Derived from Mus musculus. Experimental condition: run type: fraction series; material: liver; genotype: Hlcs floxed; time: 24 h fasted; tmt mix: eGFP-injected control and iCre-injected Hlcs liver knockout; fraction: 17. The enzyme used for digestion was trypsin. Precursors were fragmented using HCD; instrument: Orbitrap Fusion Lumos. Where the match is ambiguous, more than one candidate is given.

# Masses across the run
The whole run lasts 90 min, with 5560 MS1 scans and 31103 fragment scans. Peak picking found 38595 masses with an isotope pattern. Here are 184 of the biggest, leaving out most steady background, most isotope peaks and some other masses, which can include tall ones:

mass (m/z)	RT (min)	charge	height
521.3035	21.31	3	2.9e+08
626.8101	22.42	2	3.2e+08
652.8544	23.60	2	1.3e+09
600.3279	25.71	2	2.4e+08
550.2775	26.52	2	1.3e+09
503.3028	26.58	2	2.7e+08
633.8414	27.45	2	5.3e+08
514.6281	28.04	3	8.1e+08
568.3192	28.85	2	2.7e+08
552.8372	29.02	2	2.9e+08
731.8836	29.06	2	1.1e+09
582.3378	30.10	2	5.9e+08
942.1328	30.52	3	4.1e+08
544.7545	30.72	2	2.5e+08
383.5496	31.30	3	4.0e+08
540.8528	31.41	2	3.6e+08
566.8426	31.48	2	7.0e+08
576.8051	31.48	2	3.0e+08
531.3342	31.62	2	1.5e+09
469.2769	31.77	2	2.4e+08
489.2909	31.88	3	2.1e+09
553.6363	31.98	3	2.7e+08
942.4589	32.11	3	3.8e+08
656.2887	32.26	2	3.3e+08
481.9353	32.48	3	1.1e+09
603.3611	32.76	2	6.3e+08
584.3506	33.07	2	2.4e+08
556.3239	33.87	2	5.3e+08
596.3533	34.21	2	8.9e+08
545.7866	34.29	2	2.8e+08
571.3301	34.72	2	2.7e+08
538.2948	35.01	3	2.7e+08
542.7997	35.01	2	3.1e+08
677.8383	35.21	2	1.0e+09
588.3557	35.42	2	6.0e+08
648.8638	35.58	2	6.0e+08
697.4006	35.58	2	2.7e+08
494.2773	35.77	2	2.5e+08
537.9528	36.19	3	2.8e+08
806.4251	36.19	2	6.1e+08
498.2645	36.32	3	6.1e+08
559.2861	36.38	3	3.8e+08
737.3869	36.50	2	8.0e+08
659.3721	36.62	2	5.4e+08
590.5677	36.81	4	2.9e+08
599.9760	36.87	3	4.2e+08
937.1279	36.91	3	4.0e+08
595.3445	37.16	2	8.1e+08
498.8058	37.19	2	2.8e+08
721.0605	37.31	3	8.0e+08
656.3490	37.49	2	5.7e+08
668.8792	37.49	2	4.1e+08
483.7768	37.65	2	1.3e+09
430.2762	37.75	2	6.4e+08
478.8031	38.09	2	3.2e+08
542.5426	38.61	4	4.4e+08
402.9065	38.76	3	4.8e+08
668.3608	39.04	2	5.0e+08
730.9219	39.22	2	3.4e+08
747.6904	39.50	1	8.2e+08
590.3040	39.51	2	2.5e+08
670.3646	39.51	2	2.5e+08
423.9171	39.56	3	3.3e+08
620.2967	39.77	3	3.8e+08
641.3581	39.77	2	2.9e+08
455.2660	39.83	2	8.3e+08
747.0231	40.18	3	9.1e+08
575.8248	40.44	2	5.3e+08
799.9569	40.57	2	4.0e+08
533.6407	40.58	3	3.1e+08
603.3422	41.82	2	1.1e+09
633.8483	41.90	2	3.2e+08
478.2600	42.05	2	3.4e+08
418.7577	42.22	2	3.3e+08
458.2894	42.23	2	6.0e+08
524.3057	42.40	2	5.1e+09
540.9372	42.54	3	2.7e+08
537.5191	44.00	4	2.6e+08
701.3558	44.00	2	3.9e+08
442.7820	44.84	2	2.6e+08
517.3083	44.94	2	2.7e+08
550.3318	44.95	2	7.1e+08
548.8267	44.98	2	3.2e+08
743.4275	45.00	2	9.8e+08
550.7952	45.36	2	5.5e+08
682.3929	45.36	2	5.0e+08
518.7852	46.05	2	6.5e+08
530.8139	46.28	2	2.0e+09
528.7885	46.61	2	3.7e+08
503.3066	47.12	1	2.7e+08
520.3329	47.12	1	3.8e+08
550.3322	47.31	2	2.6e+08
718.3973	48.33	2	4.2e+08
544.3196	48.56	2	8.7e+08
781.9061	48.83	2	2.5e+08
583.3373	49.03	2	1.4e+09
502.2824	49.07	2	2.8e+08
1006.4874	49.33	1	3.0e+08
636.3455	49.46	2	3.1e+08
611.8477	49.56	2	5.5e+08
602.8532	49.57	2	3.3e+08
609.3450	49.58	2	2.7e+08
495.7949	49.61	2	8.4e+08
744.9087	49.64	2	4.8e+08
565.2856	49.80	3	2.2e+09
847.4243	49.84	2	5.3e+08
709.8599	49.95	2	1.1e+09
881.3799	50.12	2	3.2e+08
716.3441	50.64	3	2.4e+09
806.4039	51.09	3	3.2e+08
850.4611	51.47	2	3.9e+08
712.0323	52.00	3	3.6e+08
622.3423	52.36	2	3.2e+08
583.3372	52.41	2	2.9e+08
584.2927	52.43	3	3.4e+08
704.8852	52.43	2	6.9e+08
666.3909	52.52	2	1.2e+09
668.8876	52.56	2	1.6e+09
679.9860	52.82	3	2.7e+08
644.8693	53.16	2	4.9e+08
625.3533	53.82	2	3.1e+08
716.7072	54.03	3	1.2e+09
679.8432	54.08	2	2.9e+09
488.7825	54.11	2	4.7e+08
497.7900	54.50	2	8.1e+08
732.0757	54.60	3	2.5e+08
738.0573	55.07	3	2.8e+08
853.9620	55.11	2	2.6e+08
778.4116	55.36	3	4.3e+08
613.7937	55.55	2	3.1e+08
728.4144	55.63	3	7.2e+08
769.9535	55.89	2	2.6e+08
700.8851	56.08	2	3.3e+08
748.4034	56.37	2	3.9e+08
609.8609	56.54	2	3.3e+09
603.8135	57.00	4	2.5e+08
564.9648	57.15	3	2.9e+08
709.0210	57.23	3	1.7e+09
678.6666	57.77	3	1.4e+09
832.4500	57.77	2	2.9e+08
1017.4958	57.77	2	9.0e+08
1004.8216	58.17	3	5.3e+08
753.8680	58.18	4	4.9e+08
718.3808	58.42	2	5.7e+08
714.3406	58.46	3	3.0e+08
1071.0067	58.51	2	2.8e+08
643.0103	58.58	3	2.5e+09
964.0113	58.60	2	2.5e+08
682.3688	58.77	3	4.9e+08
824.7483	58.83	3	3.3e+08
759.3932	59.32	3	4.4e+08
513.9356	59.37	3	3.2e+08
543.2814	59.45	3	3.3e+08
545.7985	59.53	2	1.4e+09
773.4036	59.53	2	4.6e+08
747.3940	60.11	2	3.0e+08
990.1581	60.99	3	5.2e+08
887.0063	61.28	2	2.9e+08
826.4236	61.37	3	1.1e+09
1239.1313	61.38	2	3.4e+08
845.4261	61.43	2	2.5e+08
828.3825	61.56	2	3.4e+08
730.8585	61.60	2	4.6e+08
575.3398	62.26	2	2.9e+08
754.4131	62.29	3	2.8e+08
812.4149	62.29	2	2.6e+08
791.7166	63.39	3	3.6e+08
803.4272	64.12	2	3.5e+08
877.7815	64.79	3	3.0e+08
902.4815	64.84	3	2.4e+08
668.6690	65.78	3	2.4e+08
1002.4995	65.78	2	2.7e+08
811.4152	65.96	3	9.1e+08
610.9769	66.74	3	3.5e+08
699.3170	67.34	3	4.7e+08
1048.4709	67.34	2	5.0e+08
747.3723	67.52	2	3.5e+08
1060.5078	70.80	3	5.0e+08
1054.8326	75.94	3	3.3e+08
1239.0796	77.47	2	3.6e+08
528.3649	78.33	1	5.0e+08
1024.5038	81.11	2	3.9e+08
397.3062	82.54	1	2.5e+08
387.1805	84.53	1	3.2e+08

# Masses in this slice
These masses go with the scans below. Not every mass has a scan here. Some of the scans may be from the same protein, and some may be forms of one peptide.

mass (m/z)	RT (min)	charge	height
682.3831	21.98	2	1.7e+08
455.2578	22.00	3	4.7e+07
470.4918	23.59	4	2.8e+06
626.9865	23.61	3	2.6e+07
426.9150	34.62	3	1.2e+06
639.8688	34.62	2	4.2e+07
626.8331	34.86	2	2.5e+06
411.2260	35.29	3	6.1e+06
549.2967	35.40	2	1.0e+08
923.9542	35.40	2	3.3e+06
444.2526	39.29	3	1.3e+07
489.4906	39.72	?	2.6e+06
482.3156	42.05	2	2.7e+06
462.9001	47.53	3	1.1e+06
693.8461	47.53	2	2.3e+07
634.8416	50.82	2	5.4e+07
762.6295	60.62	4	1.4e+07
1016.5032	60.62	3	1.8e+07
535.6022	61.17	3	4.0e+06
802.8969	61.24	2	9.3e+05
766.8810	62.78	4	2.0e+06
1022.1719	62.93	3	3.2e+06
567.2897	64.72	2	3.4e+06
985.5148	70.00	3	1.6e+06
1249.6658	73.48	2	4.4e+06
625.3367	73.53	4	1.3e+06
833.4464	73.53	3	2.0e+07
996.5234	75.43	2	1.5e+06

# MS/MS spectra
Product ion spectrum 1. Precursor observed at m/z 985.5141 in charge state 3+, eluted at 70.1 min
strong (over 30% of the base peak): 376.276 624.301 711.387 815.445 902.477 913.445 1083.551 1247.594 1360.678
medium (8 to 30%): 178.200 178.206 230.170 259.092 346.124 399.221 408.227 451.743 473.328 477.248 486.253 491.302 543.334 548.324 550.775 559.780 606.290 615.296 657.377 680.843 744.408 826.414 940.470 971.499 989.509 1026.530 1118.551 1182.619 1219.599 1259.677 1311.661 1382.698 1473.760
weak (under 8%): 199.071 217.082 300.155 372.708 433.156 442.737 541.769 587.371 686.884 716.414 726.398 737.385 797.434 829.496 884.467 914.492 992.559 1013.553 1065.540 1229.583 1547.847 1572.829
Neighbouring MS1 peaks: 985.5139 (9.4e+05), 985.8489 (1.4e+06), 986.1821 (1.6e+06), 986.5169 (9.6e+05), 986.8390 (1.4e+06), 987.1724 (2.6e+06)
What each peak is: 1247.594 b10; 1083.551 y8; 815.445 b6; 913.445 y6; 376.276 y1; 902.477 b7; 711.387 y4; 1360.678 b11; 548.324 y3; 230.170 cleaved tag; 826.414 y5; 1118.551 b9; 989.509 b8; 1473.760 b12; 1026.530 y7; 744.408 b5; 1182.619 y9; 971.499 b8-H2O; 1382.698 y11; 657.377 b4; 399.221 internal-VAEV; 346.124 internal-SEE; 259.092 internal-EE; 1311.661 y10; 543.334 b3; 491.302 y2; 1219.599 a10; 884.467 b7-H2O; 1572.829 b13; 433.156 internal-SSEE; 199.071 internal-SE-H2O; 726.398 b5-H2O; 716.414 a5; 797.434 b6-H2O; 217.082 internal-SE; 300.155 internal-VAE; 1065.540 y8-H2O; 1229.583 b10-H2O
Proposed peptide: [+229.1629]-LAENSASSEELLVAEVGISDYGDK[+229.1629] 0.99
Protein: Endoplasmic reticulum resident protein 29 (Erp29, P57759)

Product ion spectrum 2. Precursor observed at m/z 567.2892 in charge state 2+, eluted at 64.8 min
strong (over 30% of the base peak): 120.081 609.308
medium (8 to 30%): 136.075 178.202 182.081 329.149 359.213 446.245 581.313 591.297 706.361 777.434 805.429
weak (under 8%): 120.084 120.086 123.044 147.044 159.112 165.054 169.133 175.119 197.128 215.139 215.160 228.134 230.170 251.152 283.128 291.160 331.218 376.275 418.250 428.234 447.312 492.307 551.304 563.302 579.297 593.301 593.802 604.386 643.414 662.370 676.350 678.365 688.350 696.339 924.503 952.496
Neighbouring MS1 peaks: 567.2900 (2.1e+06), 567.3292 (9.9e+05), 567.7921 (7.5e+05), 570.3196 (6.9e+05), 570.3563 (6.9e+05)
What each peak is: 609.308 b3; 120.081 Imm-F; 805.429 b5; 446.245 b2; 706.361 b4; 581.313 a3; 777.434 a5; 136.075 Imm-Y; 182.081 y1; 329.149 y2; 591.297 b3-H2O; 359.213 b1; 230.170 cleaved tag; 418.250 a2; 169.133 internal-PV-CO; 331.218 a1; 428.234 b2-H2O; 924.503 a6; 688.350 b4-H2O; 197.128 internal-PV; 952.496 b6; 678.365 a4
Proposed peptide: [+229.1629]-ESYPVFY 0.99
Protein: Endoplasmic reticulum resident protein 29 (Erp29, P57759)

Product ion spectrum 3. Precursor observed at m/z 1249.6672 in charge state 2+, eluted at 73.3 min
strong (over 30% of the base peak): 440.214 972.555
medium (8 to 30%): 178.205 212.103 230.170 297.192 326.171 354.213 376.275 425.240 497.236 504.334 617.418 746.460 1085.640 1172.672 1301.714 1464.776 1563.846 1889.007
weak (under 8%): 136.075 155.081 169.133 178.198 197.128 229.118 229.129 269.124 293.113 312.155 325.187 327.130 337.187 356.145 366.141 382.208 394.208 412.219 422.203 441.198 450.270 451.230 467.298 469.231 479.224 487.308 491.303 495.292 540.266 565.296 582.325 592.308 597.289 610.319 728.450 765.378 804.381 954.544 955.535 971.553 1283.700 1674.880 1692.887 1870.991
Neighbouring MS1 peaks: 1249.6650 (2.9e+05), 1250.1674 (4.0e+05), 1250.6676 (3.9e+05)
What each peak is: 972.555 y6; 440.214 internal-PGGLD; 1464.776 y10; 376.275 y1; 1172.672 y8; 504.334 y2; 230.170 cleaved tag; 617.418 y3; 1085.640 y7; 1301.714 y9; 326.171 internal-LDP; 746.460 y4; 354.213 a5; 212.103 internal-GPG; 297.192 a4; 1563.846 y11; 1889.007 y14; 425.240 internal-LDPV; 325.187 b4; 382.208 b5; 610.319 b7; 467.298 a6; 1692.887 y12; 169.133 internal-PV-CO; 356.145 internal-PEE; 197.128 internal-PV; 441.198 internal-DPVE; 495.292 b6; 592.308 b7-H2O; 1674.880 y12-H2O; 155.081 internal-GP; 312.155 internal-DPV; 487.308 y2-NH3; 1283.700 y9-H2O; 954.544 y6-H2O; 728.450 y4-H2O; 136.075 Imm-Y; 597.289 internal-PEELQ; 469.231 internal-LPEE; 1870.991 y14-H2O; 269.124 internal-GPGG; 582.325 a7; 955.535 y6-NH3; 293.113 internal-YE; 229.118 internal-LD
Proposed peptide: LGPGGLDPVEVYESLPEELQK[+229.1629] 0.99
Protein: Hsp90 co-chaperone Cdc37 (Cdc37, Q61081)

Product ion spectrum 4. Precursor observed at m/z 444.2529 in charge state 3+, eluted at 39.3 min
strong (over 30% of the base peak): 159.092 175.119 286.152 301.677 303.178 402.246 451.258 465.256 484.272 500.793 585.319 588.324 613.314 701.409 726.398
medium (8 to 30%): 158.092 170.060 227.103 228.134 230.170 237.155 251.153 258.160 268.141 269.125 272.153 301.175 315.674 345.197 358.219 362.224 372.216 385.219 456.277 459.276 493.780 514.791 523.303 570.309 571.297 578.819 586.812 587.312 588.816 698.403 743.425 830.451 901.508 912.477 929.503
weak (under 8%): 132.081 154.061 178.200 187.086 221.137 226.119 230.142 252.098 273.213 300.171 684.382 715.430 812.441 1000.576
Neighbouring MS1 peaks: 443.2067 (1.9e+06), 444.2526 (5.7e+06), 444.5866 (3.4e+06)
What each peak is: 588.324 y4; 613.314 b3-NH3; 159.092 Imm-W; 175.119 y1; 402.246 y3; 465.256 b5++; 701.409 y5; 484.272 b2-NH3; 726.398 b4-NH3; 286.152 y2-NH3; 303.178 y2; 345.197 b1; 830.451 y6; 251.153 b2++; 315.674 b3++; 372.216 b4++; 493.780 y7++; 929.503 b5; 158.092 y1-NH3; 901.508 a5; 514.791 b6++; 230.170 cleaved tag; 743.425 b4; 912.477 b5-NH3; 571.297 y4-NH3; 385.219 y3-NH3; 228.134 internal-VQ; 578.819 b7++; 570.309 b7-NH3++; 812.441 y6-H2O; 300.171 internal-LW; 715.430 a4; 684.382 y5-NH3
Proposed peptide: [+229.1629]-DRELWVQR 0.99
Protein: Ubiquitin-fold modifier-conjugating enzyme 1 (Ufc1, Q9CR09)

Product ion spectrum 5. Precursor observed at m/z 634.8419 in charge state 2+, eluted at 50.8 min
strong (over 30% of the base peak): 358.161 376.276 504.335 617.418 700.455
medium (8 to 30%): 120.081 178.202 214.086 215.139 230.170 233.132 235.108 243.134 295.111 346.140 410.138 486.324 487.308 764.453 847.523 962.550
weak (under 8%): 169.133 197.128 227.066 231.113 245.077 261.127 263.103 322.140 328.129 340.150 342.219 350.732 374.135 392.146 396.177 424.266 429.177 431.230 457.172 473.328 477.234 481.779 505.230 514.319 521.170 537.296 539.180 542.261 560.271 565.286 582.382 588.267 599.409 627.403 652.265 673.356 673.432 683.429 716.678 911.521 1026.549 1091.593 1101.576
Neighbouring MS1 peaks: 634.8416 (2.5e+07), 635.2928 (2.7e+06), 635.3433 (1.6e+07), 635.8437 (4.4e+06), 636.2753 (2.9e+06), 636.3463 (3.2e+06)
What each peak is: 504.335 y2; 617.418 y3; 376.276 y1; 700.455 y4-CH4SO; 358.161 b3; 487.308 y2-NH3; 215.139 a2; 230.170 cleaved tag; 243.134 b2; 962.550 y6-CH4SO; 410.138 internal-DFM[+15.9949]; 847.523 y5-CH4SO; 120.081 Imm-F; 764.453 y4; 235.108 internal-DF-CO; 486.324 y2-H2O; 233.132 internal-M[+15.9949]I-CO; 295.111 internal-FM[+15.9949]; 477.234 a4; 374.135 internal-EDF-H2O; 245.077 internal-ED; 588.267 b5-CH4SO; 392.146 internal-EDF; 263.103 internal-DF; 539.180 internal-EDFM[+15.9949]; 1026.549 y6; 911.521 y5; 261.127 internal-M[+15.9949]I; 652.265 b5; 1091.593 y7-CH4SO; 505.230 b4; 227.066 internal-ED-H2O; 340.150 b3-H2O; 599.409 y3-H2O
Proposed peptide: LEDFM[+15.9949]IQK[+229.1629] 0.99
Protein: Cytochrome P450 2A12 (Cyp2a12, P56593)

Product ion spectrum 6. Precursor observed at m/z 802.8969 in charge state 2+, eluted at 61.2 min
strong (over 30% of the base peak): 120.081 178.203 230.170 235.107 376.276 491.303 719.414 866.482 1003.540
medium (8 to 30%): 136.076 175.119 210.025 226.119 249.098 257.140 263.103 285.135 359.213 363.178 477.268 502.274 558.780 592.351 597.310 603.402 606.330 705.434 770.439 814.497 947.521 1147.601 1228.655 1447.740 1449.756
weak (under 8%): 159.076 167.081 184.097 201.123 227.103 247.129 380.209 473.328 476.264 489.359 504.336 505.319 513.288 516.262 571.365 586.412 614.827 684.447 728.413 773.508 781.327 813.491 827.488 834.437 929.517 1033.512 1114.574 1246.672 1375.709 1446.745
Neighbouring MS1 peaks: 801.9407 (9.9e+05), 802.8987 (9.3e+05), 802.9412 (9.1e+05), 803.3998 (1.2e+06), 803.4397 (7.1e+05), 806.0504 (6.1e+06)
What each peak is: 376.276 y1; 866.482 y5; 230.170 cleaved tag; 719.414 y4; 1003.540 y6; 491.303 y2; 120.081 Imm-F; 235.107 a2; 606.330 y3; 226.119 internal-PQ; 263.103 b2; 502.274 y6++; 285.135 internal-HF; 1228.655 y8; 257.140 internal-HF-CO; 363.178 internal-PQH; 1114.574 y7-NH3; 614.827 y8++
Proposed peptide: DFNPQHFLDDK[+229.1629] 0.99
Protein: Cytochrome P450 2A12 (Cyp2a12, P56593)

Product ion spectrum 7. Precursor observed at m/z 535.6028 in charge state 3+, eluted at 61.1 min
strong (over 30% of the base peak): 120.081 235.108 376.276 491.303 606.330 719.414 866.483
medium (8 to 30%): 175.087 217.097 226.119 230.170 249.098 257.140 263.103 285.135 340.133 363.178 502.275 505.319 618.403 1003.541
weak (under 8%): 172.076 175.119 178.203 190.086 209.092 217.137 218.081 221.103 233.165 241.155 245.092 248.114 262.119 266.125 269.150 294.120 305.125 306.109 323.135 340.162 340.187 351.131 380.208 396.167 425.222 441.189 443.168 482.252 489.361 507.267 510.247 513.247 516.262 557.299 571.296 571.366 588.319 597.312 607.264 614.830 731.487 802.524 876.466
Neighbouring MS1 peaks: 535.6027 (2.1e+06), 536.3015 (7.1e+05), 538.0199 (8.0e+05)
The same neutral mass as scan 6, in a different charge state and at about the same time. The peaks in common include that scan's y1, y2, y3, y4, y5, y6, y6++ and y8++.
What each peak is: 235.108 a2; 866.483 y5; 376.276 y1; 719.414 y4; 606.330 y3; 120.081 Imm-F; 491.303 y2; 1003.541 y6; 230.170 cleaved tag; 502.275 y6++; 285.135 internal-HF; 363.178 internal-PQH; 257.140 internal-HF-CO; 263.103 b2; 226.119 internal-PQ; 614.830 y8++; 557.299 y7-H2O++; 510.247 internal-PQHF; 245.092 b2-H2O; 262.119 internal-FN; 513.247 internal-HFLD; 340.162 internal-NPQ; 266.125 internal-QH; 588.319 y3-H2O
Proposed peptide: DFNPQHFLDDK[+229.1629] 0.99
Protein: Cytochrome P450 2A12 (Cyp2a12, P56593)

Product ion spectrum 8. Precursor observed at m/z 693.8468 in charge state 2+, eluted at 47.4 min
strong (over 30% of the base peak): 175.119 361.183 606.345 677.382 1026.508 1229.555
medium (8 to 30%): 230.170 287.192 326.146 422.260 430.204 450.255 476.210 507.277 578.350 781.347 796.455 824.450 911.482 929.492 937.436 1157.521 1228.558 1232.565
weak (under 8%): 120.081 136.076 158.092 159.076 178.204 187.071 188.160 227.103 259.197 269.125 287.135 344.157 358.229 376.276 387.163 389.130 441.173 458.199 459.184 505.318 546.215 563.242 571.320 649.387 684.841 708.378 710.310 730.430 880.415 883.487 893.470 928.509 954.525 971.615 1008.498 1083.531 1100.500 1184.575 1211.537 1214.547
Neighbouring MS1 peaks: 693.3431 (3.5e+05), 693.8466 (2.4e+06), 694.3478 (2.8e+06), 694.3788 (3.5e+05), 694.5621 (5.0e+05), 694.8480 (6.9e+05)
What each peak is: 361.183 y3; 677.382 b5; 1026.508 b8; 606.345 b4; 175.119 y1; 507.277 b3; 230.170 cleaved tag; 578.350 a4; 824.450 b6; 476.210 y4; 287.192 b1; 422.260 a2; 450.255 b2; 911.482 b7; 937.436 y9; 796.455 a6; 781.347 y7; 120.081 Imm-F; 344.157 y3-NH3; 158.092 y1-NH3; 459.184 y4-NH3; 684.841 precursor-H2O++; 458.199 y4-H2O; 649.387 a5; 1100.500 y10; 710.310 y6; 563.242 y5; 1083.531 b9; 883.487 a7; 546.215 y5-NH3; 187.071 internal-GE; 259.197 a1; 880.415 y8; 893.470 b7-H2O; 159.076 internal-GE-CO; 287.135 y2-NH3; 1008.498 b8-H2O; 136.076 Imm-Y; 389.130 internal-SN[+0.9840]GE
Proposed peptide: [+229.1629]-GYGVAFSN[+0.9840]GER 0.99
Protein: Cytochrome P450 2A12 (Cyp2a12, P56593)

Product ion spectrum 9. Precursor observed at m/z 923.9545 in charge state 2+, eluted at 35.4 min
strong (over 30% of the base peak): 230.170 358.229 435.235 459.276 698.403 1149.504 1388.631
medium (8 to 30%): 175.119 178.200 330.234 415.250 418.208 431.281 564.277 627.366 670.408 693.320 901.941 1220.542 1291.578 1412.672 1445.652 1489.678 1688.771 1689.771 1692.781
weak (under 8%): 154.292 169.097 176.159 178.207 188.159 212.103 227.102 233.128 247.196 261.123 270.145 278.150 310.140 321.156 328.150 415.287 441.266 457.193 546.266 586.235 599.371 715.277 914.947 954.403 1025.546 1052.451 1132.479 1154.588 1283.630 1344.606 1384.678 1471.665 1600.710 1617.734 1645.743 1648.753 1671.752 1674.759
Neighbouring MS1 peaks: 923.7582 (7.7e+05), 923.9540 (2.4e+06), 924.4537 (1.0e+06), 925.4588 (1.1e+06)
What each peak is: 1388.631 y12; 358.229 b1; 1149.504 y9; 435.235 y3; 459.276 b2; 698.403 b5; 230.170 cleaved tag; 1489.678 y13; 330.234 a1; 627.366 b4; 418.208 y3-NH3; 564.277 y4; 431.281 a2; 1220.542 y10; 693.320 y5; 670.408 a5; 175.119 y1; 1291.578 y11; 1412.672 b11; 321.156 y2-NH3; 715.277 internal-PETEEE; 914.947 precursor-H2O++; 1283.630 b10; 599.371 a4; 233.128 internal-PY-CO; 1132.479 y9-NH3; 441.266 b2-H2O; 1154.588 b9; 1471.665 y13-H2O; 586.235 internal-PETEE; 310.140 internal-PET-H2O; 328.150 internal-PET; 227.102 internal-PE; 261.123 internal-PY; 457.193 internal-PETE; 1052.451 y8; 169.097 internal-PA; 1025.546 b8; 1384.678 a11; 546.266 y4-H2O; 270.145 internal-TPA
Proposed peptide: [+229.1629]-QTPAAPETEEEPYR 0.99
Protein: Metaxin-1 (Mtx1, P47802)

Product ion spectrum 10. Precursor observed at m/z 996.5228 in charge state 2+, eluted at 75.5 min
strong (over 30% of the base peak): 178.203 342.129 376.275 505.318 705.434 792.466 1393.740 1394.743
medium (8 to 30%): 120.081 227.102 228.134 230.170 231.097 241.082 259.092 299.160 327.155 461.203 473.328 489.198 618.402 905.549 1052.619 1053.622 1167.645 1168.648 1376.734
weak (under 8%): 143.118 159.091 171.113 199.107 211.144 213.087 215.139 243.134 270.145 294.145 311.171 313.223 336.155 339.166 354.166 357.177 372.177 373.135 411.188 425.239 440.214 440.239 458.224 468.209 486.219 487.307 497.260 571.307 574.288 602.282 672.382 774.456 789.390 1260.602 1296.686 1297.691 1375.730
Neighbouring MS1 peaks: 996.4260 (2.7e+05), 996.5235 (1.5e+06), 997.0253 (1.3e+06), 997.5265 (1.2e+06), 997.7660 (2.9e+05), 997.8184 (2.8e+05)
What each peak is: 792.466 y5; 376.275 y1; 1393.740 y10; 342.129 internal-PED; 505.318 y2; 705.434 y4; 230.170 cleaved tag; 1053.622 y7 isotope; 905.549 y6; 1052.619 y7; 259.092 b2; 228.134 internal-LGG; 618.402 y3; 227.102 internal-PE; 489.198 internal-PEDF; 1167.645 y8; 241.082 b2-H2O; 231.097 a2; 120.081 Imm-F; 354.166 b3-H2O; 468.209 b5-H2O; 199.107 internal-PE-CO; 1297.691 y9 isotope; 411.188 b4-H2O; 243.134 internal-EL; 486.219 b5; 602.282 internal-PEDFL; 357.177 internal-ELGG; 458.224 a5; 171.113 internal-LG; 372.177 b3; 774.456 y5-H2O; 215.139 internal-EL-CO; 1296.686 y9; 143.118 internal-LG-CO; 1375.730 y10-H2O; 211.144 internal-LP; 487.307 y2-H2O
Proposed peptide: EELGGLPEDFLSSLEK[+229.1629] 0.99
Protein: Thimet oligopeptidase (Thop1, Q8C1A5)

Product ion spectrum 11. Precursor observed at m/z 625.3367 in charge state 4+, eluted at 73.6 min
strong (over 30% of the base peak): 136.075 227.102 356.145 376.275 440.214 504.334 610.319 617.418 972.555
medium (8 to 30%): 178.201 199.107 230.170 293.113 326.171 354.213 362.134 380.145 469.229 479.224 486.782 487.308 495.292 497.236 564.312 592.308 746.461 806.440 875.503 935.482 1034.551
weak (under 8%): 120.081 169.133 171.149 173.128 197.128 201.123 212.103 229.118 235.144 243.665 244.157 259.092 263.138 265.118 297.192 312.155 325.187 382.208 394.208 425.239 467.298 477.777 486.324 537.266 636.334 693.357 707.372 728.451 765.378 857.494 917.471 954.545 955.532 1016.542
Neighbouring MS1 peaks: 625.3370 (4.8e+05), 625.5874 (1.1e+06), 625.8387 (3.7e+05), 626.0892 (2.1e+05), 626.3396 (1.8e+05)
The same neutral mass as scan 3, in a different charge state and at about the same time. Recurring here: that scan's b5, b6, b7, y1, y2, y3, y4 and y6.
What each peak is: 504.334 y2; 376.275 y1; 972.555 y6; 136.075 Imm-Y; 440.214 internal-PGGLD; 356.145 internal-PEE; 227.102 internal-PE; 617.418 y3; 610.319 b7; 746.461 y4; 935.482 b10; 487.308 y2-NH3; 362.134 internal-YES-H2O; 199.107 internal-PE-CO; 230.170 cleaved tag; 806.440 b9; 293.113 internal-YE; 1034.551 b11; 486.782 y6++; 875.503 y5; 380.145 internal-YES; 592.308 b7-H2O; 495.292 b6; 469.229 internal-LPEE; 354.213 a5; 326.171 internal-LDP; 707.372 b8; 312.155 internal-DPV; 486.324 y2-H2O; 325.187 b4; 229.118 internal-LD; 265.118 internal-YE-CO; 235.144 internal-VY-CO; 197.128 internal-PV; 728.451 y4-H2O; 382.208 b5; 201.123 internal-SL; 259.092 internal-EE; 477.777 y6-H2O++; 467.298 a6; 169.133 internal-PV-CO; 212.103 internal-GPG; 425.239 internal-LDPV; 244.157 y2-NH3++; 955.532 y6-NH3; 173.128 internal-SL-CO; 263.138 internal-VY; 537.266 internal-PGGLDP; 857.494 y5-H2O; 954.545 y6-H2O; 917.471 b10-H2O; 297.192 a4; 1016.542 b11-H2O
Proposed peptide: LGPGGLDPVEVYESLPEELQK[+229.1629] 0.99
Protein: Hsp90 co-chaperone Cdc37 (Cdc37, Q61081)

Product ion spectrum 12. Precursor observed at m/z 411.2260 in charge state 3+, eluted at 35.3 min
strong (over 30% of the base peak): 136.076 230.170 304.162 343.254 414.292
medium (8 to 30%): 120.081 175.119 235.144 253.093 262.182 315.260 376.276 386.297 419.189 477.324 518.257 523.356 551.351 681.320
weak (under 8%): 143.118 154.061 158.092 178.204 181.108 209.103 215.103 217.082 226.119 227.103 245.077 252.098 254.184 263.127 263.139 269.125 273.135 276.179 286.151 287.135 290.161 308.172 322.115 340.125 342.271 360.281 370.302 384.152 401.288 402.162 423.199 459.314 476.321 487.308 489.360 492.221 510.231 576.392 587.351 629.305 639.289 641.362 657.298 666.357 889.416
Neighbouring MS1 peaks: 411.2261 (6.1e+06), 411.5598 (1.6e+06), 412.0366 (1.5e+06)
What each peak is: 414.292 b2; 304.162 y2; 136.076 Imm-Y; 343.254 b1; 230.170 cleaved tag; 315.260 a1; 175.119 y1; 551.351 b3; 386.297 a2; 681.320 y5; 523.356 a3; 518.257 y4; 419.189 y3; 235.144 internal-YV-CO; 287.135 y2-NH3; 276.179 b3++; 286.151 y2-H2O; 402.162 y3-NH3; 158.092 y1-NH3; 245.077 internal-DE; 217.082 internal-DE-CO; 181.108 internal-AH-CO; 209.103 internal-AH; 215.103 internal-VD; 263.139 internal-YV; 889.416 y7
Proposed peptide: [+229.1629]-IAHYVDER 0.99
Protein: Peroxisomal carnitine O-octanoyltransferase (Crot, Q9DC50)

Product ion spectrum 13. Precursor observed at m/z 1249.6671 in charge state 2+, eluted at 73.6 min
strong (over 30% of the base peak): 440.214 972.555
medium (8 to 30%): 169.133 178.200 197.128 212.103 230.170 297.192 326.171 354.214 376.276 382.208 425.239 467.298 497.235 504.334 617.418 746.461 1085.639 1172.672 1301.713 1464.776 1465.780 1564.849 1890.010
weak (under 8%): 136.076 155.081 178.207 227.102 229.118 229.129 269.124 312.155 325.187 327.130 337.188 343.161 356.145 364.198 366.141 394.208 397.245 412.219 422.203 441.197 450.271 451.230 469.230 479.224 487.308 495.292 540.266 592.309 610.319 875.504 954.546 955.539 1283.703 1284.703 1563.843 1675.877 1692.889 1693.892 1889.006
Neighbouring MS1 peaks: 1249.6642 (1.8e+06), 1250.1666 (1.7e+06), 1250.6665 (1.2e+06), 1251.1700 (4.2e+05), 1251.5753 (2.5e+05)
Same precursor as scan 3 and at about the same time. Recurring here: that scan's y6, y7, y8, y9, y10, y11, y12 and y14.
What each peak is: 972.555 y6; 440.214 internal-PGGLD; 376.276 y1; 1465.780 y10 isotope; 617.418 y3; 1172.672 y8; 504.334 y2; 1464.776 y10; 326.171 internal-LDP; 230.170 cleaved tag; 212.103 internal-GPG; 746.461 y4; 1085.639 y7; 354.214 a5; 1301.713 y9; 297.192 a4; 1564.849 y11 isotope; 197.128 internal-PV; 169.133 internal-PV-CO; 425.239 internal-LDPV; 382.208 b5; 467.298 a6; 325.187 b4; 610.319 b7; 356.145 internal-PEE; 441.197 internal-DPVE; 1563.843 y11; 592.309 b7-H2O; 155.081 internal-GP; 1889.006 y14; 343.161 internal-GGLD; 269.124 internal-GPGG; 312.155 internal-DPV; 227.102 internal-PE; 1284.703 y9-H2O isotope; 1692.889 y12; 495.292 b6; 487.308 y2-NH3; 875.504 y5; 364.198 b5-H2O; 469.230 internal-LPEE; 954.546 y6-H2O; 1283.703 y9-H2O; 229.118 internal-LD; 136.076 Imm-Y
Proposed peptide: LGPGGLDPVEVYESLPEELQK[+229.1629] 0.99
Protein: Hsp90 co-chaperone Cdc37 (Cdc37, Q61081)

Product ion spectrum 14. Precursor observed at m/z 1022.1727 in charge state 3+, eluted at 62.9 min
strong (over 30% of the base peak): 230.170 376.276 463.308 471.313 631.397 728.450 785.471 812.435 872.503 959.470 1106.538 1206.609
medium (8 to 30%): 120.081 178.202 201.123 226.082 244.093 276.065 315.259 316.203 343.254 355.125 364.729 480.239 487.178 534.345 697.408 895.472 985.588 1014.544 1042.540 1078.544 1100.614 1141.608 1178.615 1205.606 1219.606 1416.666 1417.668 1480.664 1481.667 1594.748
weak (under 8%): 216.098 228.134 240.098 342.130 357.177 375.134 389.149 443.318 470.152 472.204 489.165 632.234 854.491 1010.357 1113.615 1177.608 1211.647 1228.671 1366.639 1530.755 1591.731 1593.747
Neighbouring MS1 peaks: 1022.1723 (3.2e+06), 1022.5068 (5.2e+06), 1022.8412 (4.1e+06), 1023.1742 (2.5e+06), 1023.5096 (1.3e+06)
What each peak is: 872.503 y7; 728.450 y5; 785.471 y6; 471.313 b2; 812.435 b5; 631.397 y4; 463.308 y2; 959.470 b6; 1106.538 b7; 230.170 cleaved tag; 1206.609 b8 isotope; 376.276 y1; 1205.606 b8; 1417.668 b10-CH4SO isotope; 343.254 b1; 534.345 y3; 364.729 y5++; 1481.667 b10 isotope; 1042.540 b7-CH4SO; 276.065 internal-C[+57.0215]D; 120.081 Imm-F; 1141.608 b8-CH4SO; 697.408 b4; 1480.664 b10; 244.093 internal-NE; 1416.666 b10-CH4SO; 985.588 y8; 1100.614 y9; 895.472 b6-CH4SO; 316.203 y4++; 201.123 internal-IS; 315.259 a1; 1078.544 a7; 487.178 internal-NEQD; 1594.748 b11 isotope; 226.082 internal-NE-H2O; 1178.615 a8 isotope; 216.098 internal-NE-CO; 389.149 internal-C[+57.0215]DI; 342.130 internal-PED; 489.165 internal-PEDM[+15.9949]; 1177.608 a8; 1593.747 b11; 854.491 y7-H2O; 443.318 a2; 1228.671 y10; 228.134 internal-IN; 1211.647 y10-NH3; 472.204 internal-DINE; 357.177 internal-INE; 375.134 internal-VC[+57.0215]D
Proposed peptide: [+229.1629]-IQPEDM[+15.9949]FVC[+57.0215]DINEQDISGPPASK[+229.1629] 0.99
Protein: Methylthioribulose-1-phosphate dehydratase (Apip, Q9WVQ5)

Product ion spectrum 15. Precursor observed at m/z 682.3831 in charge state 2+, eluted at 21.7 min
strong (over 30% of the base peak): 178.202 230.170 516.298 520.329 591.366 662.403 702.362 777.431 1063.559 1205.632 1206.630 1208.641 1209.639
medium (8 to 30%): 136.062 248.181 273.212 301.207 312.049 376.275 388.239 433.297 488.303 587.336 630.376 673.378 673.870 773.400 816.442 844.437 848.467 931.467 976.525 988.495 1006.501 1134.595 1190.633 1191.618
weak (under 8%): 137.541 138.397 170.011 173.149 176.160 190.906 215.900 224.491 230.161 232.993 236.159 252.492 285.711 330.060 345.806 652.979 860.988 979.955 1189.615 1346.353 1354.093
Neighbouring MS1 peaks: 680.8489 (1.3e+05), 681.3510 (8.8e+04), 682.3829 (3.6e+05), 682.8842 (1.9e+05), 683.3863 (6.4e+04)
What each peak is: 702.362 b5; 662.403 y5; 230.170 cleaved tag; 516.298 b3; 520.329 y3; 1063.559 y9; 591.366 y4; 777.431 y6; 301.207 b1; 773.400 b6; 848.467 y7; 844.437 b7; 673.378 precursor-H2O++; 433.297 y2; 388.239 b2; 376.275 y1; 273.212 a1; 488.303 a3; 988.495 b9; 587.336 b4; 673.870 precursor-NH3++; 976.525 y8; 931.467 b8; 816.442 a7
Proposed peptide: [+229.1629]-ASQADAASGK[+229.1629] 0.99
Protein: D-beta-hydroxybutyrate dehydrogenase, mitochondrial (Bdh1, Q80XN0)

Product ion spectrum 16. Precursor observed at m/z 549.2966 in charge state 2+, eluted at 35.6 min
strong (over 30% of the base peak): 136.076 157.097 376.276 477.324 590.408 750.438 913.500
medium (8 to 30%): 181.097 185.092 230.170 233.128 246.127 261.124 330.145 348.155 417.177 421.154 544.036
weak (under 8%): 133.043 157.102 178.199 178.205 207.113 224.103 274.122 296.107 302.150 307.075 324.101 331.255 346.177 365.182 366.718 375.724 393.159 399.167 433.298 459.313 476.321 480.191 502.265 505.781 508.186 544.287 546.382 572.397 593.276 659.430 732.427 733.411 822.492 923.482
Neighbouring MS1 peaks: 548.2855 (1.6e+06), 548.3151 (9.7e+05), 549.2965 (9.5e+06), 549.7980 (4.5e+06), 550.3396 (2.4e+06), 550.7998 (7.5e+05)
What each peak is: 477.324 y2; 750.438 y4; 590.408 y3; 136.076 Imm-Y; 913.500 y5; 157.097 a2; 376.276 y1; 185.092 b2; 230.170 cleaved tag; 233.128 internal-PY-CO; 330.145 b3-H2O; 348.155 b3; 246.127 internal-C[+57.0215]I-CO; 421.154 internal-PYC[+57.0215]; 261.124 internal-PY; 324.101 internal-YC[+57.0215]; 508.186 b4; 480.191 a4; 733.411 y4-NH3; 296.107 internal-YC[+57.0215]-CO; 732.427 y4-H2O; 459.313 y2-H2O; 133.043 Imm-C(cam); 572.397 y3-H2O; 274.122 internal-C[+57.0215]I; 505.781 y6++; 366.718 y4-H2O++; 375.724 y4++
Proposed peptide: SPYC[+57.0215]ITK[+229.1629] 0.99
Protein: D-beta-hydroxybutyrate dehydrogenase, mitochondrial (Bdh1, Q80XN0)

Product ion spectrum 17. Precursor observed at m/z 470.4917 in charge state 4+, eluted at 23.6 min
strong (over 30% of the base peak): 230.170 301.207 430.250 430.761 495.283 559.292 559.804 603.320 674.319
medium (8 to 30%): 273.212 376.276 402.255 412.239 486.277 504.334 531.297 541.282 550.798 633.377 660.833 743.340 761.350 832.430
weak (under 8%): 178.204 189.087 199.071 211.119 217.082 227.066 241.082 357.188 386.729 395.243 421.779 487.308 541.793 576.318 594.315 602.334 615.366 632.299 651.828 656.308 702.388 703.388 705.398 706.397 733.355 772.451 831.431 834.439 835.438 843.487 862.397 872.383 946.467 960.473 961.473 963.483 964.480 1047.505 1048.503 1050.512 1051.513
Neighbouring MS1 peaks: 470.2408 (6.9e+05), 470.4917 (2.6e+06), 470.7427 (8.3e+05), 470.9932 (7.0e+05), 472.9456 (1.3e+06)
What each peak is: 495.283 y6++; 674.319 b4; 430.250 b2; 430.761 y5++; 559.292 b3; 559.804 y7++; 603.320 y8++; 301.207 b1; 230.170 cleaved tag; 550.798 y7-H2O++; 743.340 b5-H2O; 486.277 y6-H2O++; 376.276 y1; 531.297 a3; 402.255 a2; 633.377 y3; 761.350 b5; 504.334 y2; 660.833 y9++; 273.212 a1; 412.239 b2-H2O; 541.282 b3-H2O; 656.308 b4-H2O; 487.308 y2-NH3; 395.243 y4++; 386.729 y4-NH3++; 199.071 internal-SE-H2O; 594.315 y8-H2O++; 733.355 a5; 615.366 y3-H2O; 189.087 internal-SE-CO; 651.828 y9-H2O++; 772.451 y4-NH3; 217.082 internal-SE; 872.383 b6-H2O; 357.188 internal-EAR; 843.487 y5-NH3
Proposed peptide: [+229.1629]-AEEDSEEAREQK[+229.1629] 0.99
Protein: Hsp90 co-chaperone Cdc37 (Cdc37, Q61081)

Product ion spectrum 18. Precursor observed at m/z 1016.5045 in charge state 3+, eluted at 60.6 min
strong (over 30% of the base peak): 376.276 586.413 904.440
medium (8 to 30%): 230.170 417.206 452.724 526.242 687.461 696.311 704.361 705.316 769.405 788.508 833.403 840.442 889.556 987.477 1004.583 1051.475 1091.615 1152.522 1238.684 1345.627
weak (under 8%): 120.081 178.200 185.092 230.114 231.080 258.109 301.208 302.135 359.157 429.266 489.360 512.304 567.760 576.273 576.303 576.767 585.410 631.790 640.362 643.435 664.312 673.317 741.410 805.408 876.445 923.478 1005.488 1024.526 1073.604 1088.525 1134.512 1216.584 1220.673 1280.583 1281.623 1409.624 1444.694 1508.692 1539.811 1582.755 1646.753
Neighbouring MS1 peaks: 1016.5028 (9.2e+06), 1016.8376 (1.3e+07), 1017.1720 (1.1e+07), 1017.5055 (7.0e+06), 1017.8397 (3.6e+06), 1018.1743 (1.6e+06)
What each peak is: 586.413 y3; 904.440 b6; 376.276 y1; 833.403 b5; 1051.475 b7; 687.461 y4; 987.477 b7-CH4SO; 1091.615 y8; 1238.684 y9; 840.442 b6-CH4SO; 889.556 y6; 788.508 y5; 769.405 b5-CH4SO; 1152.522 b8; 230.170 cleaved tag; 704.361 b4; 1004.583 y7; 1345.627 b10-CH4SO; 576.303 b3; 1088.525 b8-CH4SO; 1409.624 b10; 429.266 b2; 1280.583 b9; 230.114 internal-TQ; 359.157 internal-TQE; 1216.584 b9-CH4SO; 258.109 internal-QE; 489.360 y2; 1444.694 b11-CH4SO; 302.135 internal-VSD; 1646.753 b13-CH4SO; 640.362 b4-CH4SO; 120.081 Imm-F; 1539.811 y12; 876.445 a6; 805.408 a5; 1220.673 y9-H2O; 1508.692 b11; 512.304 b3-CH4SO; 1073.604 y8-H2O; 301.208 b1; 1134.512 b8-H2O
Proposed peptide: [+229.1629]-AQM[+15.9949]QEAM[+15.9949]TQEVSDVFSDTTTPIK[+229.1629] 0.99
Protein: Vinculin (Vcl, Q64727)

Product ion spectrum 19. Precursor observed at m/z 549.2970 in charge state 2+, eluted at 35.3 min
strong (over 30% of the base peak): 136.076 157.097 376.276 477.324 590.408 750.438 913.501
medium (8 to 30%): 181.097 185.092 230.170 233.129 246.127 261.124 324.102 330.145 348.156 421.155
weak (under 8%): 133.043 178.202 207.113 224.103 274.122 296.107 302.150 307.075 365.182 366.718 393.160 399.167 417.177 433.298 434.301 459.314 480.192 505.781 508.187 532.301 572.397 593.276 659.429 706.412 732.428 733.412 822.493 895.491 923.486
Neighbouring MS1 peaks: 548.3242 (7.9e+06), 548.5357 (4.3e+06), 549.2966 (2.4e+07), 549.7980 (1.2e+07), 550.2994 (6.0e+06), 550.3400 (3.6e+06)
Same precursor as scan 16 and at about the same time. Shared peaks include scan 16's b3, b4, y1, y2, y3, y4, y5 and y6++.
What each peak is: 477.324 y2; 750.438 y4; 590.408 y3; 136.076 Imm-Y; 913.501 y5; 157.097 a2; 376.276 y1; 185.092 b2; 233.129 internal-PY-CO; 230.170 cleaved tag; 330.145 b3-H2O; 348.156 b3; 421.155 internal-PYC[+57.0215]; 246.127 internal-C[+57.0215]I-CO; 261.124 internal-PY; 324.102 internal-YC[+57.0215]; 508.187 b4; 480.192 a4; 733.412 y4-NH3; 133.043 Imm-C(cam); 459.314 y2-H2O; 732.428 y4-H2O; 296.107 internal-YC[+57.0215]-CO; 572.397 y3-H2O; 274.122 internal-C[+57.0215]I; 895.491 y5-H2O; 505.781 y6++; 366.718 y4-H2O++
Proposed peptide: SPYC[+57.0215]ITK[+229.1629] 0.99
Protein: D-beta-hydroxybutyrate dehydrogenase, mitochondrial (Bdh1, Q80XN0)

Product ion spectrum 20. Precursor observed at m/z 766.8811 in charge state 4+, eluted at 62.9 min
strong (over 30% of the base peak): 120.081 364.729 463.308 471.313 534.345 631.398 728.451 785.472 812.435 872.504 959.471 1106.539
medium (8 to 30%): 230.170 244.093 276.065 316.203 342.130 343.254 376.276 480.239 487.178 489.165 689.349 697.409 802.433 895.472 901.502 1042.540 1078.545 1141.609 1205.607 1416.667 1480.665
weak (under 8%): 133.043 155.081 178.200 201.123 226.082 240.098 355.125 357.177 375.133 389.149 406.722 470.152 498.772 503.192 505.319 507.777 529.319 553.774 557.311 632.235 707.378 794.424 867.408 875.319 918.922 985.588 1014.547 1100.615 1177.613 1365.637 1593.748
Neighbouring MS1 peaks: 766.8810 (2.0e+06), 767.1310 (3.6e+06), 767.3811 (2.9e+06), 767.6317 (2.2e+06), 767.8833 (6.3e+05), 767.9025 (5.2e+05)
The same neutral mass as scan 14, in a different charge state and at about the same time. Recurring here: that scan's y4, y4++, y5, y5++, y6, y7, y8 and y9.
What each peak is: 631.398 y4; 471.313 b2; 812.435 b5; 959.471 b6; 728.451 y5; 872.504 y7; 364.729 y5++; 1106.539 b7; 463.308 y2; 785.472 y6; 120.081 Imm-F; 534.345 y3; 376.276 y1; 1205.607 b8; 230.170 cleaved tag; 316.203 y4++; 697.409 b4; 895.472 b6-CH4SO; 276.065 internal-C[+57.0215]D; 1480.665 b10; 244.093 internal-NE; 1042.540 b7-CH4SO; 489.165 internal-PEDM[+15.9949]; 342.130 internal-PED; 343.254 b1; 1141.609 b8-CH4SO; 1416.667 b10-CH4SO; 1078.545 a7; 487.178 internal-NEQD; 985.588 y8; 201.123 internal-IS; 389.149 internal-C[+57.0215]DI; 1100.615 y9; 375.133 internal-VC[+57.0215]D; 1593.748 b11; 1177.613 a8; 226.082 internal-NE-H2O; 1365.637 b9; 155.081 internal-GP; 503.192 internal-C[+57.0215]DIN; 357.177 internal-INE; 133.043 Imm-C(cam); 794.424 b5-H2O
Proposed peptide: [+229.1629]-IQPEDM[+15.9949]FVC[+57.0215]DINEQDISGPPASK[+229.1629] 0.99
Protein: Methylthioribulose-1-phosphate dehydratase (Apip, Q9WVQ5)

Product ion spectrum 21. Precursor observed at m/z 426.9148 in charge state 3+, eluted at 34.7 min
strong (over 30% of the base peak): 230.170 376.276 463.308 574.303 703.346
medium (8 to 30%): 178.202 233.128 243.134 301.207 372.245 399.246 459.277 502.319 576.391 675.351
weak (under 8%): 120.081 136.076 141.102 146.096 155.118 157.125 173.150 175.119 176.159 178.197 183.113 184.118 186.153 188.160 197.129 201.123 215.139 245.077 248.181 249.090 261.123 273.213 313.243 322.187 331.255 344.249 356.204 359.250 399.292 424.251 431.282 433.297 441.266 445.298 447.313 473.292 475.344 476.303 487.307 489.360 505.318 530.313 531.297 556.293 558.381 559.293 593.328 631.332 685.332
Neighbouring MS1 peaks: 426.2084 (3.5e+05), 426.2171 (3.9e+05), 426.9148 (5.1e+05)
What each peak is: 574.303 b4; 463.308 y2; 376.276 y1; 230.170 cleaved tag; 703.346 b5; 675.351 a5; 372.245 b2; 301.207 b1; 459.277 b3; 243.134 internal-EL; 576.391 y3; 441.266 b3-H2O; 273.213 a1; 215.139 internal-EL-CO; 556.293 b4-H2O; 344.249 a2; 431.282 a3; 558.381 y3-H2O; 445.298 y2-H2O; 183.113 internal-LS-H2O; 201.123 internal-LS; 685.332 b5-H2O; 359.250 y1-NH3; 245.077 internal-DE
Proposed peptide: [+229.1629]-AASDELSK[+229.1629] 0.99
Protein: Vinculin (Vcl, Q64727)

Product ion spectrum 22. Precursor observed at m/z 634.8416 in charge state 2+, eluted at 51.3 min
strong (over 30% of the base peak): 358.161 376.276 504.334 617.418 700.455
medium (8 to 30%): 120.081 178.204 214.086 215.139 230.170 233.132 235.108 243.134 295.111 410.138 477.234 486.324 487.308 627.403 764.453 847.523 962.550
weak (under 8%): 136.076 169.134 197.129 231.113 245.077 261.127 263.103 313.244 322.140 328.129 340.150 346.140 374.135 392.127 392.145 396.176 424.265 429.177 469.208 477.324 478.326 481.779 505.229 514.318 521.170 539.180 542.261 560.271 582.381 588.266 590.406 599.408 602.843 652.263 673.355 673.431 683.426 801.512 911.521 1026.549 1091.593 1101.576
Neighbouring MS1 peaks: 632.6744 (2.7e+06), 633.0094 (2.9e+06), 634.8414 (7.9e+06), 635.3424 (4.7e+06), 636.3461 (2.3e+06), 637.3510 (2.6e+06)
Same precursor as scan 5. The peaks in common include that scan's b4, b5, y1, y2, y3, y4, y5 and y6.
What each peak is: 504.334 y2; 617.418 y3; 376.276 y1; 700.455 y4-CH4SO; 358.161 b3; 487.308 y2-NH3; 230.170 cleaved tag; 215.139 a2; 243.134 b2; 962.550 y6-CH4SO; 410.138 internal-DFM[+15.9949]; 120.081 Imm-F; 847.523 y5-CH4SO; 764.453 y4; 235.108 internal-DF-CO; 486.324 y2-H2O; 477.234 a4; 295.111 internal-FM[+15.9949]; 233.132 internal-M[+15.9949]I-CO; 245.077 internal-ED; 374.135 internal-EDF-H2O; 392.145 internal-EDF; 588.266 b5-CH4SO; 263.103 internal-DF; 539.180 internal-EDFM[+15.9949]; 261.127 internal-M[+15.9949]I; 1026.549 y6; 652.263 b5; 505.229 b4; 911.521 y5; 1091.593 y7-CH4SO; 340.150 b3-H2O; 602.843 precursor-CH4SO++; 599.408 y3-H2O
Proposed peptide: LEDFM[+15.9949]IQK[+229.1629] 0.99
Protein: Cytochrome P450 2A12 (Cyp2a12, P56593)

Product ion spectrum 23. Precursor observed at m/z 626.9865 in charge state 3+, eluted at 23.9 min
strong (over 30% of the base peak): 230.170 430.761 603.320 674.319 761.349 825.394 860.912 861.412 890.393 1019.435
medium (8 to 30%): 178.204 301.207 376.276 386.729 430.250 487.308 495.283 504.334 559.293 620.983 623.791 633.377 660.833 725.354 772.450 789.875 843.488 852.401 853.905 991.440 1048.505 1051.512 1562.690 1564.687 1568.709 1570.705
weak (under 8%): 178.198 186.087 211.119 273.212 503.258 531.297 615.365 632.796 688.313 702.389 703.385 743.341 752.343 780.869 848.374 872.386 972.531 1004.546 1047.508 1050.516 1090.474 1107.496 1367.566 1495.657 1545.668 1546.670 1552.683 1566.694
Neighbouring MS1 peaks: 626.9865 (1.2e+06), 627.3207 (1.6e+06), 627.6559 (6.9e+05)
Same neutral mass as scan 17, in a different charge state and at about the same time. Recurring here: that scan's b5, y1, y2, y3, y5++, y6++, y8++ and y9++.
What each peak is: 674.319 b4; 603.320 y8++; 430.761 y5++; 761.349 b5; 230.170 cleaved tag; 1019.435 b7; 890.393 b6; 633.377 y3; 376.276 y1; 504.334 y2; 495.283 y6++; 789.875 y11++; 725.354 y10++; 559.293 b3; 430.250 b2; 772.450 y4-NH3; 991.440 a7; 660.833 y9++; 301.207 b1; 623.791 b9++; 843.488 y5-NH3; 620.983 precursor-H2O+++; 386.729 y4-NH3++; 487.308 y2-NH3; 1090.474 b8; 273.212 a1; 743.341 b5-H2O; 615.365 y3-H2O; 688.313 b10++; 531.297 a3; 972.531 y6-NH3; 752.343 b11++; 872.386 b6-H2O; 780.869 y11-H2O++
Proposed peptide: [+229.1629]-AEEDSEEAREQK[+229.1629] 0.99
Protein: Hsp90 co-chaperone Cdc37 (Cdc37, Q61081)

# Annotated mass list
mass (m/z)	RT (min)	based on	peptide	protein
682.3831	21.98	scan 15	[+229.1629]-ASQADAASGK[+229.1629]	Bdh1
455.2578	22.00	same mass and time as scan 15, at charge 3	[+229.1629]-ASQADAASGK[+229.1629]	Bdh1
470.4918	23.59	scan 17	[+229.1629]-AEEDSEEAREQK[+229.1629]	Cdc37
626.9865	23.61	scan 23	[+229.1629]-AEEDSEEAREQK[+229.1629]	Cdc37
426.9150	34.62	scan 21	[+229.1629]-AASDELSK[+229.1629]	Vcl
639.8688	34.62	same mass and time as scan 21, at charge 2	[+229.1629]-AASDELSK[+229.1629]	Vcl
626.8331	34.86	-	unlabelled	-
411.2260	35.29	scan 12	[+229.1629]-IAHYVDER	Crot
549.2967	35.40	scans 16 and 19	SPYC[+57.0215]ITK[+229.1629]	Bdh1
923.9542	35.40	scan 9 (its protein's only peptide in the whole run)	[+229.1629]-QTPAAPETEEEPYR	Mtx1 (rests on one peptide)
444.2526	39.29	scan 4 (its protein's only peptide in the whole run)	[+229.1629]-DRELWVQR	Ufc1 (rests on one peptide)
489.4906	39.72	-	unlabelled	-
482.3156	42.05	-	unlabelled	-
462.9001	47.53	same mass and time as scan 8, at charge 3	[+229.1629]-GYGVAFSN[+0.9840]GER	Cyp2a12
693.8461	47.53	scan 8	[+229.1629]-GYGVAFSN[+0.9840]GER	Cyp2a12
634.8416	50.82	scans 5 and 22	LEDFM[+15.9949]IQK[+229.1629]	Cyp2a12
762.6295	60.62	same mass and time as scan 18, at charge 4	[+229.1629]-AQM[+15.9949]QEAM[+15.9949]TQEVSDVFSDTTTPIK[+229.1629]	Vcl
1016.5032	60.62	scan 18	[+229.1629]-AQM[+15.9949]QEAM[+15.9949]TQEVSDVFSDTTTPIK[+229.1629]	Vcl
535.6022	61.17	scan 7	DFNPQHFLDDK[+229.1629]	Cyp2a12
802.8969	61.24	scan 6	DFNPQHFLDDK[+229.1629]	Cyp2a12
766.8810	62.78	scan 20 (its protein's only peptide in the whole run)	[+229.1629]-IQPEDM[+15.9949]FVC[+57.0215]DINEQDISGPPASK[+229.1629]	Apip (rests on one peptide)
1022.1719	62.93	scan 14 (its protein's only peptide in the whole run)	[+229.1629]-IQPEDM[+15.9949]FVC[+57.0215]DINEQDISGPPASK[+229.1629]	Apip (rests on one peptide)
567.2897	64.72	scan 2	[+229.1629]-ESYPVFY	Erp29
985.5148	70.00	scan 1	[+229.1629]-LAENSASSEELLVAEVGISDYGDK[+229.1629]	Erp29
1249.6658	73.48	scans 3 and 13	LGPGGLDPVEVYESLPEELQK[+229.1629]	Cdc37
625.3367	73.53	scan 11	LGPGGLDPVEVYESLPEELQK[+229.1629]	Cdc37
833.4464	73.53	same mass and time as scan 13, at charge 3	LGPGGLDPVEVYESLPEELQK[+229.1629]	Cdc37
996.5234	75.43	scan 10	EELGGLPEDFLSSLEK[+229.1629]	Thop1

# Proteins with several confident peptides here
- Scans 1 and 2: 2 peptides of Endoplasmic reticulum resident protein 29 (Erp29, P57759). These scans cover residues 78-101 and 115-121 of its 262 residues.
- Scans 3, 11, 13, 17 and 23: 2 peptides of Hsp90 co-chaperone Cdc37 (Cdc37, Q61081). These scans cover residues 137-148 and 288-308 of its 379 residues.
- Scans 5, 6, 7, 8 and 22: 3 peptides of Cytochrome P450 2A12 (Cyp2a12, P56593). These scans cover residues 112-122, 243-250 and 408-418 of its 492 residues.
- Scans 15, 16 and 19: 2 peptides of D-beta-hydroxybutyrate dehydrogenase, mitochondrial (Bdh1, Q80XN0). These scans cover residues 47-56 and 206-212 of its 343 residues.
- Scans 18 and 21: 2 peptides of Vinculin (Vcl, Q64727). These scans cover residues 585-607 and 785-792 of its 1066 residues.